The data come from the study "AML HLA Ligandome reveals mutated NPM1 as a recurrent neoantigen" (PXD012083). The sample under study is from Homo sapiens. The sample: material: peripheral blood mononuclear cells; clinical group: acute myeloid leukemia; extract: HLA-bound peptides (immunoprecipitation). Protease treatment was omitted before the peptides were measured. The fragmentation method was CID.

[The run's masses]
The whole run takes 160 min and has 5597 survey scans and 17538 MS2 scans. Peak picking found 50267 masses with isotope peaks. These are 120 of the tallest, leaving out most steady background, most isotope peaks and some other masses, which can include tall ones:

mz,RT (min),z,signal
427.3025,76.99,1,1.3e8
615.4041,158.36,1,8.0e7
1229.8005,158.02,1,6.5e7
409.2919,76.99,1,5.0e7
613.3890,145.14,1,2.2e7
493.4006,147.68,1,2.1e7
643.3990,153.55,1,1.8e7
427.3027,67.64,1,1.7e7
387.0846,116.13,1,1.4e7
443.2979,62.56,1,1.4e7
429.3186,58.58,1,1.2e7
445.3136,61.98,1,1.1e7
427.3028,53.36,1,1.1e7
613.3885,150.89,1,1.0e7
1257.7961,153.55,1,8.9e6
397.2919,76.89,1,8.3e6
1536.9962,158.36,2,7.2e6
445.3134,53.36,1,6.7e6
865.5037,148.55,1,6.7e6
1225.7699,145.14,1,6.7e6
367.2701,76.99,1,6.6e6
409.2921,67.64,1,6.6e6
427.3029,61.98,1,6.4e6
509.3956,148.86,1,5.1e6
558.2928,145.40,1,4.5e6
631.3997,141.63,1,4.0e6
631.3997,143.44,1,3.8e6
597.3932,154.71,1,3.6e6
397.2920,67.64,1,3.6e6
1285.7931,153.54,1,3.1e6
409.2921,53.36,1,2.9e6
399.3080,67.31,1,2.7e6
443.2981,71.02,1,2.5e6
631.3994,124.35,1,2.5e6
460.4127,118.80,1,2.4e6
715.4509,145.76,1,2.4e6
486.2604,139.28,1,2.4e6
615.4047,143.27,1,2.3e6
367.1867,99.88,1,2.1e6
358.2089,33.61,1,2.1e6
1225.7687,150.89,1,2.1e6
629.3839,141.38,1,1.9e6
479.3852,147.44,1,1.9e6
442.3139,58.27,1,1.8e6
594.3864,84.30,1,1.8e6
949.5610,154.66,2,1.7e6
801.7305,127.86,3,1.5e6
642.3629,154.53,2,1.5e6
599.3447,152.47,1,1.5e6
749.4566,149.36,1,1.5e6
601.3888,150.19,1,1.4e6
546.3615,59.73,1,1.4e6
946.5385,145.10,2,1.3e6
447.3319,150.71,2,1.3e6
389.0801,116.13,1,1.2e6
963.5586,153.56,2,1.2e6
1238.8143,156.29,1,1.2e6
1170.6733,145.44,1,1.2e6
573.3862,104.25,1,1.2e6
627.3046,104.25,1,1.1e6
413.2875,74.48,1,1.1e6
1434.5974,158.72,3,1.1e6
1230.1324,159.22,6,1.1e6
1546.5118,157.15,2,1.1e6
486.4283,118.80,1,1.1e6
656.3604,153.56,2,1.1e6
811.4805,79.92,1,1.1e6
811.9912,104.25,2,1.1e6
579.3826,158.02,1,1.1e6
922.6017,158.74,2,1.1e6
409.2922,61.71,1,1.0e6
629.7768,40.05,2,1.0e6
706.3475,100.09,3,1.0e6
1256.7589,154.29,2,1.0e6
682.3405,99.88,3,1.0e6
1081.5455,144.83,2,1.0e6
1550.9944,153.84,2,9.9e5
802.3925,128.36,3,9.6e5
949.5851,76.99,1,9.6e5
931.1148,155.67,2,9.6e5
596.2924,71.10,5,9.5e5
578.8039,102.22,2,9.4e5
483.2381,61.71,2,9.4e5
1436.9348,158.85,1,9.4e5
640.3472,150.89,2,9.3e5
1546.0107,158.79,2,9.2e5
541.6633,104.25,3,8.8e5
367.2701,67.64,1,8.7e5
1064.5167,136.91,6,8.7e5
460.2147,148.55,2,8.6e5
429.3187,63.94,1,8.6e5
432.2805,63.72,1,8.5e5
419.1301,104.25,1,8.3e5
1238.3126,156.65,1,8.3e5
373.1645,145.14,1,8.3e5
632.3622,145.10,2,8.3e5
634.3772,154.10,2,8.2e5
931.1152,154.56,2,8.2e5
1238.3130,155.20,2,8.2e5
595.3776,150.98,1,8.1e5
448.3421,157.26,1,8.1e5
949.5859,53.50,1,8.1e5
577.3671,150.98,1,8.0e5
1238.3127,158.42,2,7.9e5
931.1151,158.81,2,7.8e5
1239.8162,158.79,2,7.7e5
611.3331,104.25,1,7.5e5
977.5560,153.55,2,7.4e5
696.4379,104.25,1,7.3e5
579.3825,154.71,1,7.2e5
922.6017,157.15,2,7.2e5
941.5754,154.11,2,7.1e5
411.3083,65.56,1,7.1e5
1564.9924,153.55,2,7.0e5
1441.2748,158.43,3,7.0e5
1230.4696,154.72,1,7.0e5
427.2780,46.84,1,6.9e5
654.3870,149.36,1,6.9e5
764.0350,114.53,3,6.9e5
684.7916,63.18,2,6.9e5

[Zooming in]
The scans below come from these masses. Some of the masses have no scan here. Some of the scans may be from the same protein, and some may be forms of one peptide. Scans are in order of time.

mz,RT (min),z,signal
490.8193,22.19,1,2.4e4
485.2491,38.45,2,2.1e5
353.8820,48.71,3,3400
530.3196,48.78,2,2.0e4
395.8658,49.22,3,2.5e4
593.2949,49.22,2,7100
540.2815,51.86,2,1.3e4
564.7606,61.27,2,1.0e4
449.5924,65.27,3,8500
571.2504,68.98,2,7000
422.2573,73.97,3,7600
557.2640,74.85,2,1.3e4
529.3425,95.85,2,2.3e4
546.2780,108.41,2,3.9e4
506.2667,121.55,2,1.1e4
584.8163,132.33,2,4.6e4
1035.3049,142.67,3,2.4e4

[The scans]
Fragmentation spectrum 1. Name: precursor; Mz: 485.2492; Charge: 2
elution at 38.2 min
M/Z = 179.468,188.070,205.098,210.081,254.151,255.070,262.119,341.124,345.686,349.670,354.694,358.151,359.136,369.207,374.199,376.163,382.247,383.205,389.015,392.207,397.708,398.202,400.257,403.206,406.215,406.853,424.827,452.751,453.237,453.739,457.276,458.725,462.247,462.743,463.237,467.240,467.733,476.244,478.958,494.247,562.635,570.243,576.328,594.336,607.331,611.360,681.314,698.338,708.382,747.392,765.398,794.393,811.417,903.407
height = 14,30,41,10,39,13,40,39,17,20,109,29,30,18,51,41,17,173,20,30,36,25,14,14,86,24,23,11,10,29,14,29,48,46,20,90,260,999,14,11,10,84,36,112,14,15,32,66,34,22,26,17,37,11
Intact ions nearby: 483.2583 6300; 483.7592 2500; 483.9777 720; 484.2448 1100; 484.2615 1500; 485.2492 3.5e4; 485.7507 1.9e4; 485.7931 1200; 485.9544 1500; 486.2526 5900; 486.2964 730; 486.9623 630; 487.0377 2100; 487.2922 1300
Top candidate: GTLKGHNGW
Posterior probability: 0.99
Next best: none found
Protein: Small ribosomal subunit protein RACK1 (RACK1, P63244)
Ion assignments: y1 = 205.098 | y2 = 262.119 | y3 = 376.163 | y5 = 570.243 | y6 = 698.338 | y6^2 = 349.670 | y7 = 811.417 | y7^2 = 406.215 | b4 = 400.257 | b5 = 457.276 | b6 = 594.336 | b7 = 708.382 | b7^2 = 354.694 | b8 = 765.398 | b8^2 = 383.205 | y3-H2O = 358.151 | y3-NH3 = 359.136 | y6-NH3 = 681.314 | y7-NH3 = 794.393 | b3-H2O = 254.151 | b4-H2O = 382.247 | b6-H2O = 576.328 | b7-H2O^2 = 345.686 | b8-H2O = 747.392 | b8-H2O^2 = 374.199 | prec-H2O^2 = 476.244

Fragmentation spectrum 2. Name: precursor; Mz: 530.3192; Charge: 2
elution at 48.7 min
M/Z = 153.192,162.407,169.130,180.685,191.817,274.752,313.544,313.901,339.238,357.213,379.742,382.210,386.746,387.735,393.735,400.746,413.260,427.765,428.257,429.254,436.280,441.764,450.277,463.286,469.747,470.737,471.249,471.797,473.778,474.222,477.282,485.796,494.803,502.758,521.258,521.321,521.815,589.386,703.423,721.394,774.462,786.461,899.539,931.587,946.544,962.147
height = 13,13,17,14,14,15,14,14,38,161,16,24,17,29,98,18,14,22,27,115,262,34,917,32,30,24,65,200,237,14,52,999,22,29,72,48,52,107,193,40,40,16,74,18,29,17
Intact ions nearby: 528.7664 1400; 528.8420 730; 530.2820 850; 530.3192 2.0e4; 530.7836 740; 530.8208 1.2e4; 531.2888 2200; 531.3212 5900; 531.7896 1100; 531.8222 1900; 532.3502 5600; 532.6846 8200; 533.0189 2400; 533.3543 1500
Top candidate: IPKHINPVAA
Posterior probability: 0.99
Next best: none found
Protein: Serine/threonine-protein kinase PLK1 (PLK1, P53350)
Ion assignments: y4 = 357.213 | y5 = 471.249 | y7 = 721.394 | y9 = 946.544 | y9^2 = 473.778 | b3 = 339.238 | b5 = 589.386 | b6 = 703.423 | b7^2 = 400.746 | b8 = 899.539 | b8^2 = 450.277 | b9^2 = 485.796 | b8-NH3^2 = 441.764 | b9-NH3^2 = 477.282 | prec-H2O^2 = 521.321 | int(NPVA) = 382.210

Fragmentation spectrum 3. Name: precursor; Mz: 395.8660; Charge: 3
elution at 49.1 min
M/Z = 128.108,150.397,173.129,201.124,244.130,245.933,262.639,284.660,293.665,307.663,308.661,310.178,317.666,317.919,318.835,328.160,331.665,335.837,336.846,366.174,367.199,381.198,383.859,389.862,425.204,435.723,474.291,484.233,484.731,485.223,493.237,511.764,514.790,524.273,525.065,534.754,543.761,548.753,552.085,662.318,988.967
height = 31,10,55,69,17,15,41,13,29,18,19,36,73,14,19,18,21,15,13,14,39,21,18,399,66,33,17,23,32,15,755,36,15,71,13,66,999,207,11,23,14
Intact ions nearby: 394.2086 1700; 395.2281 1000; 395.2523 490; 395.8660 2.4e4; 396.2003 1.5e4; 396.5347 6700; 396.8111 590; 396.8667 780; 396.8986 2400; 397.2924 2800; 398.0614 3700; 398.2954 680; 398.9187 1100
Top candidate: VTDKSMVDKY
Posterior probability: 0.99
Next best: none found
Protein: Proteasome adapter and scaffold protein ECM29 (ECPAS, Q5VYK3)
Ion assignments: y2 = 310.178 | y3 = 425.204 | y4 = 524.273 | y4^2 = 262.639 | y5^2 = 328.160 | y7^2 = 435.723 | y8^2 = 493.237 | y9^2 = 543.761 | b2 = 201.124 | b6 = 662.318 | b6^2 = 331.665 | b7^2 = 381.198 | y8-H2O^2 = 484.233 | y9-H2O^2 = 534.754 | a2 = 173.129 | prec-H2O^3 = 389.862 | int(DK) = 244.130

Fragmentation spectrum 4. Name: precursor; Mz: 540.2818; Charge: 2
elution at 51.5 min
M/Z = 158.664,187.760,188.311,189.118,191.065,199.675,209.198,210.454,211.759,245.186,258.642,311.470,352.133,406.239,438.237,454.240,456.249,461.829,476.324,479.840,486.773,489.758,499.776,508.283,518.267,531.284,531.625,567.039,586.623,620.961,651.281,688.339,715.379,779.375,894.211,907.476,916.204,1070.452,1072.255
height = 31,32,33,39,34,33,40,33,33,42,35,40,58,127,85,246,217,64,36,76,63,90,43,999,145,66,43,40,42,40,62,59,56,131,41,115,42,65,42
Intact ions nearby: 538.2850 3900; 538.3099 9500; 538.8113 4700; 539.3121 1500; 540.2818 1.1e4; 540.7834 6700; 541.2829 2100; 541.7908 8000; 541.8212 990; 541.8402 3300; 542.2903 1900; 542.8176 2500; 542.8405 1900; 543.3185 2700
Top candidate: TAKKLGEM(+15.99)W
Posterior probability: 0.99
Next best: none found
Protein: High mobility group protein B2 (HMGB2, P26583)
Ion assignments: y2 = 352.133 | y5 = 651.281 | y6 = 779.375 | y7 = 907.476 | y7^2 = 454.240 | y8^2 = 489.758 | b8^2 = 438.237 | y6-CH4SO = 715.379 | prec-CH4SO^2 = 508.283

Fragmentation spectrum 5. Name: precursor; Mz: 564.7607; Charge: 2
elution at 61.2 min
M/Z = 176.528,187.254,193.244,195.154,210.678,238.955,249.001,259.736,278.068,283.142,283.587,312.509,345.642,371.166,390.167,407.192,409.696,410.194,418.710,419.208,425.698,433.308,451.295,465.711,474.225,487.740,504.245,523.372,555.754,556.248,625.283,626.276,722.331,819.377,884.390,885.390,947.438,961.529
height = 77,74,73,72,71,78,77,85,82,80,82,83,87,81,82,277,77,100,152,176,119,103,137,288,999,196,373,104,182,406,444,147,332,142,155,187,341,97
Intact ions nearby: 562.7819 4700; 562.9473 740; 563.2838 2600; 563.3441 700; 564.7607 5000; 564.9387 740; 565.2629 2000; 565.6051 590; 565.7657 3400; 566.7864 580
Top candidate: MLDHQPPQY
Posterior probability: 0.99
Next best: none found
Protein: SWI/SNF-related matrix-associated actin-dependent regulator of chromatin subfamily D member 2 (SMARCD2, Q92925)
Ion assignments: y3 = 407.192 | y4 = 504.245 | y7 = 884.390 | b5 = 625.283 | b6 = 722.331 | b7 = 819.377 | b7^2 = 410.194 | b8 = 947.438 | b8^2 = 474.225 | y3-NH3 = 390.167 | b8-NH3^2 = 465.711 | prec-H2O^2 = 555.754 | prec-NH3^2 = 556.248

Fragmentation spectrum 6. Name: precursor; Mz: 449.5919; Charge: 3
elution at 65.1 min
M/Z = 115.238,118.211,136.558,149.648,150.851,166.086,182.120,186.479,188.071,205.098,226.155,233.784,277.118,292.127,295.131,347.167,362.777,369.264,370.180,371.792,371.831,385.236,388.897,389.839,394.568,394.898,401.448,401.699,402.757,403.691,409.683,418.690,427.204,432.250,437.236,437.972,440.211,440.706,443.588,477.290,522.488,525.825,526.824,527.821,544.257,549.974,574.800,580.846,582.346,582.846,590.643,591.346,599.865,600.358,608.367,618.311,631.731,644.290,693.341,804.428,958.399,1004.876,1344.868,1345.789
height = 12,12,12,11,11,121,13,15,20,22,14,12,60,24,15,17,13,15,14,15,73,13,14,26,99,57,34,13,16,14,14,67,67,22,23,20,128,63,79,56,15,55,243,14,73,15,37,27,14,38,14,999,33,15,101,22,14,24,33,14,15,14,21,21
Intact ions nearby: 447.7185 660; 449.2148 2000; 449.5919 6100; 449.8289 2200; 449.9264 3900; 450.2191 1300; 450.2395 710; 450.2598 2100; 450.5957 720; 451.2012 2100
Top candidate: MPKKRQALVEF
Posterior probability: 0.99
Next best: none found
Protein: Heterogeneous nuclear ribonucleoprotein L (HNRNPL, P14866)
Ion assignments: y1 = 166.086 | y2 = 295.131 | y10^2 = 608.367 | b8^2 = 477.290 | b9^2 = 526.824 | b10^2 = 591.346 | y2-H2O = 277.118 | b10-H2O^2 = 582.346 | prec-H2O^3 = 443.588 | int(PK) = 226.155

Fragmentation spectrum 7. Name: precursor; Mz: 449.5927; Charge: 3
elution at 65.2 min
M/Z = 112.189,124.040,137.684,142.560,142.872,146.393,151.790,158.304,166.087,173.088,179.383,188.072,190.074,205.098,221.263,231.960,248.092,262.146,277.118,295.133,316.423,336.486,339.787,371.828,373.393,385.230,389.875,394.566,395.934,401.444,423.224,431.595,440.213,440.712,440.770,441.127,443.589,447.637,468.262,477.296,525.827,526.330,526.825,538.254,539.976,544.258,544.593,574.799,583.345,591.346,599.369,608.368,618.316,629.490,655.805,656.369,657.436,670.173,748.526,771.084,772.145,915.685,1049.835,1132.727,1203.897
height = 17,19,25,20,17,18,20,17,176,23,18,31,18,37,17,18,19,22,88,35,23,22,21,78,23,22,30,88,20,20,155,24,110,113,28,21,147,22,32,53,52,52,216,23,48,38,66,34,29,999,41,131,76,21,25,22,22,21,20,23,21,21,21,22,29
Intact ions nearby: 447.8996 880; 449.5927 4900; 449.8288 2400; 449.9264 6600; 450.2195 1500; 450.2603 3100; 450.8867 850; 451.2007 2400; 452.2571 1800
The same precursor as scan 6 and at about the same time. Recurring here: scan 6's b8^2, b9^2, b10^2, y1, y2 and y10^2.
Top candidate: MPKKRQALVEF
Posterior probability: 0.99
Next best: none found
Protein: Heterogeneous nuclear ribonucleoprotein L (HNRNPL, P14866)
Ion assignments: y1 = 166.087 | y2 = 295.133 | y10^2 = 608.368 | b6^2 = 385.230 | b8^2 = 477.296 | b9^2 = 526.825 | b10^2 = 591.346 | y2-H2O = 277.118 | b4-NH3 = 468.262 | prec-H2O^3 = 443.589

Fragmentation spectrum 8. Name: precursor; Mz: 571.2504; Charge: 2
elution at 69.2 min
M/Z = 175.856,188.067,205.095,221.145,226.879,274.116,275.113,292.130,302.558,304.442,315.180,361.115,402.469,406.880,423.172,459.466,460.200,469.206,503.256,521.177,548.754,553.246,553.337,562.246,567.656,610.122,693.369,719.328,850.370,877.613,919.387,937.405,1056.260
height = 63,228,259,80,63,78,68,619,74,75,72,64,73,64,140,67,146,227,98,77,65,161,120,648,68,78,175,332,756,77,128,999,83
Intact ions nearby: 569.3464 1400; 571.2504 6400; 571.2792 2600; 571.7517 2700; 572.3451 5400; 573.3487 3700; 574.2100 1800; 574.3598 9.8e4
Top candidate: ASRTSSEMSW
Posterior probability: 0.99
Next best: none found
Protein: Thioredoxin-interacting protein (TXNIP, Q9H3M7)
Ion assignments: y1 = 205.095 | y2 = 292.130 | y3 = 423.172 | b3 = 315.180 | b5 = 503.256 | b7 = 719.328 | b8 = 850.370 | b9 = 937.405 | b9^2 = 469.206 | y2-H2O = 274.116 | b9-H2O = 919.387 | b9-H2O^2 = 460.200 | prec-H2O^2 = 562.246

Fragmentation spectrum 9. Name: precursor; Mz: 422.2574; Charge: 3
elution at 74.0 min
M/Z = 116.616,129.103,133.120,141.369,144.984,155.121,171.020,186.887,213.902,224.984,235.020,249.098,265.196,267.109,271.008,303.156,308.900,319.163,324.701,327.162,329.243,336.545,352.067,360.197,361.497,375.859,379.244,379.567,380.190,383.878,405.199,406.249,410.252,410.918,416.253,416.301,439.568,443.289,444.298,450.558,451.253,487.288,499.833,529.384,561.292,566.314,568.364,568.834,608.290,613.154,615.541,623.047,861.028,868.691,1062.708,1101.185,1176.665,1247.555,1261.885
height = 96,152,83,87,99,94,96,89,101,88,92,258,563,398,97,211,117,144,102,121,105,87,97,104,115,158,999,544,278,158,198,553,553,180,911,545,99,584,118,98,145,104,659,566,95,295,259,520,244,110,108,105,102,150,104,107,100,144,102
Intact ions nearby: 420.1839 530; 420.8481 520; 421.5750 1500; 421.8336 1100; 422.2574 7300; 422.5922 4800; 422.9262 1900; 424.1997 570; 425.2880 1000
Top candidate: (+42.01)-SHLPMKLLRK
Posterior probability: 0.99
Next best: none found
Protein: ATP-dependent RNA helicase DDX18 (DDX18, Q9NVP1)
Ion assignments: y3 = 416.301 | y4 = 529.384 | y4^2 = 265.196 | y5^2 = 329.243 | y7^2 = 443.289 | y8^2 = 499.833 | y9^2 = 568.364 | y9^3 = 379.244 | b2 = 267.109 | b3 = 380.190 | b5 = 608.290 | y1-H2O = 129.103 | b2-H2O = 249.098 | prec-H2O^3 = 416.253

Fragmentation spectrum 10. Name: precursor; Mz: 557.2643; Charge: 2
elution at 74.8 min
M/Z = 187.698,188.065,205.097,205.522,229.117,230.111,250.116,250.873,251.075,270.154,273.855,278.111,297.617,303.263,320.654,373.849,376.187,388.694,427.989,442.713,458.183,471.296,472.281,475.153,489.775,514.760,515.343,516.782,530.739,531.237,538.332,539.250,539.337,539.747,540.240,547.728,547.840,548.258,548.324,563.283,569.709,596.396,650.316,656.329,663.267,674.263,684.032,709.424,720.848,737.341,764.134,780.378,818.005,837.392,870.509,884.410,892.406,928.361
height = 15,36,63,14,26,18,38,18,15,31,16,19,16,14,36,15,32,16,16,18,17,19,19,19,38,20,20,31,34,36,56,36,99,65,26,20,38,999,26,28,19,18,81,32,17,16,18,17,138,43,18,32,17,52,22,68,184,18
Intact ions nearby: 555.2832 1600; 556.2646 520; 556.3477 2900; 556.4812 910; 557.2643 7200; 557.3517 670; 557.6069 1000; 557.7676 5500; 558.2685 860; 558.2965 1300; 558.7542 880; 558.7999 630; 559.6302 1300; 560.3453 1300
Top candidate: QTFSSKTEW
Posterior probability: 0.99
Next best: none found
Protein: Pre-mRNA-processing-splicing factor 8 (PRPF8, Q6P2Q9)
Ion assignments: y1 = 205.097 | y4 = 563.283 | y5 = 650.316 | y6 = 737.341 | y7 = 884.410 | y7^2 = 442.713 | b2 = 230.111 | b7 = 780.378 | b8-NH3 = 892.406 | prec-H2O^2 = 548.258

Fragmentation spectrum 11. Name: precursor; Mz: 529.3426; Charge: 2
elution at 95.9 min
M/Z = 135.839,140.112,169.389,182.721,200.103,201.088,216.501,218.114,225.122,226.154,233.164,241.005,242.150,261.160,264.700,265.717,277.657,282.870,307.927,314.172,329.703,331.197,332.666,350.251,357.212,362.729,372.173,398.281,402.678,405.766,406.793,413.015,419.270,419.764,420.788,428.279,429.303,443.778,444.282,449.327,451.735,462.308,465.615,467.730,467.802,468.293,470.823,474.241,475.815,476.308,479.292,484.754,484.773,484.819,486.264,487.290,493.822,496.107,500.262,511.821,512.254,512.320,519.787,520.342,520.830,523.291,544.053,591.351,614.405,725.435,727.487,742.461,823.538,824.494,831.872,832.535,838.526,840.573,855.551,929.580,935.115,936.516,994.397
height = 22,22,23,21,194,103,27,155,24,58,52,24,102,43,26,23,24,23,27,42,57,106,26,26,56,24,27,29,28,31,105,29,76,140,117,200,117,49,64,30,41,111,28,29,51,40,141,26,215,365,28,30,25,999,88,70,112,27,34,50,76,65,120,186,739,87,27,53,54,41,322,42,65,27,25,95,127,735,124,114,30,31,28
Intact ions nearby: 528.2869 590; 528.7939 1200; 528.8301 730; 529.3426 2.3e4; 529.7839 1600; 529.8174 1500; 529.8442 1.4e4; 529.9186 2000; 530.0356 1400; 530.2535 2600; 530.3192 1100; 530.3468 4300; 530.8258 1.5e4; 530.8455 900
Top candidate: KPKLFIIQA
Posterior probability: 0.50
Next best: KPKIFIIQA (prob. 0.50)
Protein: Caspase-3 (CASP3, P42574) (or a close relative)
Ion assignments (first sequence): y2 = 218.114 | y3 = 331.197 | y4 = 444.282 | y5 = 591.351 | y7 = 832.535 | y8 = 929.580 | b2 = 226.154 | b5 = 614.405 | b6 = 727.487 | b7 = 840.573 | b7^2 = 420.788 | b8^2 = 484.819 | y2-H2O = 200.103 | y2-NH3 = 201.088 | y3-NH3 = 314.172 | b4-H2O = 449.327 | b7-NH3 = 823.538 | b8-H2O^2 = 475.815 | b8-NH3^2 = 476.308 | prec-H2O^2 = 520.342 | prec-NH3^2 = 520.830 | int(LF-CO) = 233.164 | int(IQ) = 242.150 | int(LF) = 261.160

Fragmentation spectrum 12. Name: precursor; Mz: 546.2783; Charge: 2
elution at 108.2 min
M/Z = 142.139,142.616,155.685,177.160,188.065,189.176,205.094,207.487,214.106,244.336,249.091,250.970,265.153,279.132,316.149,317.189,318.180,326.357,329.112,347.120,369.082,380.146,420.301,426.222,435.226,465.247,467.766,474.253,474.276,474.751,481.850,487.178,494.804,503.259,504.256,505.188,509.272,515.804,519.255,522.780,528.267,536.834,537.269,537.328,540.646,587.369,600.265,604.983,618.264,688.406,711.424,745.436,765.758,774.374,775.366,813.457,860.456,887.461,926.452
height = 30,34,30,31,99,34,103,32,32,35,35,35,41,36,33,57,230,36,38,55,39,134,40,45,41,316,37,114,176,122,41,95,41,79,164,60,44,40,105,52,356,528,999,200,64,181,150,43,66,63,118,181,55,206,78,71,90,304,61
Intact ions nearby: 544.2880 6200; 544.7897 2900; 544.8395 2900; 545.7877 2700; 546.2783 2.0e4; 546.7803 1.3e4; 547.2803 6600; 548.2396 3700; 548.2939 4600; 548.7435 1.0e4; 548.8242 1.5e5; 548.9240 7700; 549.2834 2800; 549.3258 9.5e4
Top candidate: GSSDGTIRLW
Posterior probability: 0.90
Next best: none found
Protein: WD repeat-containing protein 48 (WDR48, Q8TAF3)
Ion assignments: y1 = 205.094 | y2 = 318.180 | y3 = 474.276 | y4 = 587.369 | y5 = 688.406 | y6 = 745.436 | y7 = 860.456 | y8^2 = 474.253 | b4 = 347.120 | b6 = 505.188 | b7 = 618.264 | b8 = 774.374 | b9 = 887.461 | y8-H2O^2 = 465.247 | b4-H2O = 329.112 | b6-H2O = 487.178 | b7-H2O = 600.265 | b9-H2O^2 = 435.226 | prec-H2O^2 = 537.269 | y8^2 iso1 = 474.751

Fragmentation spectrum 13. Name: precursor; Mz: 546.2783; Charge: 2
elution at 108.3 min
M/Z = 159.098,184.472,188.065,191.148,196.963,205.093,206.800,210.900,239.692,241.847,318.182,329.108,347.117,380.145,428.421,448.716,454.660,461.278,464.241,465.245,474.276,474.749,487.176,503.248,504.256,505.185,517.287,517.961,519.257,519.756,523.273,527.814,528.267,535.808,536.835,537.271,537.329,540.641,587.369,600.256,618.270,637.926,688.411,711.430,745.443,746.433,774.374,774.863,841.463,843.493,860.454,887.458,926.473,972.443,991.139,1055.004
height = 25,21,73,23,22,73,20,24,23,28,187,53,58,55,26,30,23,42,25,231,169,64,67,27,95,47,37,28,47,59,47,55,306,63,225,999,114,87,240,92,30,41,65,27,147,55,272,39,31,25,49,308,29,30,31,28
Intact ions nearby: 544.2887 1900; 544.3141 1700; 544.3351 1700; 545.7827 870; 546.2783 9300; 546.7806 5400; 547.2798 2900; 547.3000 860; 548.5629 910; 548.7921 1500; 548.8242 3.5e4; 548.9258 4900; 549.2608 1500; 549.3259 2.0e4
The same precursor as scan 12 and at about the same time. Shared peaks include that scan's b8, b9, y2, y3, y4, y5, y6 and y7.
Top candidate: GSSDGTIRLW
Posterior probability: 0.90
Next best: none found
Protein: WD repeat-containing protein 48 (WDR48, Q8TAF3)
Ion assignments: y2 = 318.182 | y3 = 474.276 | y4 = 587.369 | y5 = 688.411 | y6 = 745.443 | y7 = 860.454 | b4 = 347.117 | b6 = 505.185 | b7 = 618.270 | b8 = 774.374 | b9 = 887.458 | y8-H2O^2 = 465.245 | b4-H2O = 329.108 | b6-H2O = 487.176 | b7-H2O = 600.256 | prec-H2O^2 = 537.271

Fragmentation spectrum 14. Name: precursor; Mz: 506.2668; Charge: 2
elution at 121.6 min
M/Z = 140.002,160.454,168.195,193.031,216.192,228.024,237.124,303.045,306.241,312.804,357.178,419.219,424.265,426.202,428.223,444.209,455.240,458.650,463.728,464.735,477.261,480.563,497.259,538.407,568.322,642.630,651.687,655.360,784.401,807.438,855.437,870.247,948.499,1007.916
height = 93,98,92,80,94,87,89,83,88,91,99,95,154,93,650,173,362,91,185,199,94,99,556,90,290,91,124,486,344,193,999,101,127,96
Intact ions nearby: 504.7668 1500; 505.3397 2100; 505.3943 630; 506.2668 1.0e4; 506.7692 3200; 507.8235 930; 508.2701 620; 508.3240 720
Top candidate: GVAESIHLW
Posterior probability: 0.99
Next best: none found
Protein: WD repeat-containing protein 18 (WDR18, Q9BV38)
Ion assignments: y3 = 455.240 | y4 = 568.322 | y5 = 655.360 | y6 = 784.401 | y7 = 855.437 | y7^2 = 428.223 | b4 = 357.178 | b5 = 444.209 | b8 = 807.438 | y7-H2O^2 = 419.219 | b5-H2O = 426.202 | prec-H2O^2 = 497.259

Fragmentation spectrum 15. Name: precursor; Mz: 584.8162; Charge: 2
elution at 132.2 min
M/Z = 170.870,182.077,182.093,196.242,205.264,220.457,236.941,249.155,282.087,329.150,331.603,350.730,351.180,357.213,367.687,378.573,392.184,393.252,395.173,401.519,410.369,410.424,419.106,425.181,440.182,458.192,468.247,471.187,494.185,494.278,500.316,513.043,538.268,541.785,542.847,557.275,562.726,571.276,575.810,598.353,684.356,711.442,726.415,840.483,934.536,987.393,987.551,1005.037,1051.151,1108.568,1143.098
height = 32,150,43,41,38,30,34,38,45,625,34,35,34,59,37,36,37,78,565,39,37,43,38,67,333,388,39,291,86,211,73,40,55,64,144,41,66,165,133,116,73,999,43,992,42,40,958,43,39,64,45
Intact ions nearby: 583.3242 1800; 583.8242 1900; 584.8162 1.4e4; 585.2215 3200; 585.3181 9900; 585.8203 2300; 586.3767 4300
Top candidate: KLDQLIEFY
Posterior probability: 0.99
Next best: none found
Protein: Phosphatidylinositol 3,4,5-trisphosphate 5-phosphatase 1 (INPP5D, Q92835)
Ion assignments: y2 = 329.150 | y3 = 458.192 | y4 = 571.276 | y5 = 684.356 | b3 = 357.213 | b5 = 598.353 | b6 = 711.442 | b7 = 840.483 | b8 = 987.551 | b8^2 = 494.278 | y3-H2O = 440.182 | b4-NH3 = 468.247 | prec-H2O^2 = 575.810

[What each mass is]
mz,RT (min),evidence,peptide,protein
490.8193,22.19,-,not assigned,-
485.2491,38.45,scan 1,GTLKGHNGW,RACK1
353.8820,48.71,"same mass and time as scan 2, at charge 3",IPKHINPVAA,PLK1
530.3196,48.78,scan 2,IPKHINPVAA,PLK1
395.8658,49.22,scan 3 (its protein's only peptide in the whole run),VTDKSMVDKY,ECPAS (rests on one peptide)
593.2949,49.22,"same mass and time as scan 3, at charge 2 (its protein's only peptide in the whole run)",VTDKSMVDKY,ECPAS (rests on one peptide)
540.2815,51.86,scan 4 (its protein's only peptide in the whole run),TAKKLGEM(+15.99)W,HMGB2 (rests on one peptide)
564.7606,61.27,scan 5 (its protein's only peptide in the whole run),MLDHQPPQY,SMARCD2 (rests on one peptide)
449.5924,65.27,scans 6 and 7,MPKKRQALVEF,HNRNPL
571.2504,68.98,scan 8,ASRTSSEMSW,TXNIP
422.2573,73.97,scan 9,(+42.01)-SHLPMKLLRK,DDX18
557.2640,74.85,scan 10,QTFSSKTEW,PRPF8
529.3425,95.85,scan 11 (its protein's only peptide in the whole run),KPKLFIIQA (I or L uncertain),CASP3 (or a close relative) (rests on one peptide)
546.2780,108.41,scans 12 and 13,GSSDGTIRLW,WDR48
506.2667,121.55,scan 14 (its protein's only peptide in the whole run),GVAESIHLW,WDR18 (rests on one peptide)
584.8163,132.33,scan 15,KLDQLIEFY,INPP5D
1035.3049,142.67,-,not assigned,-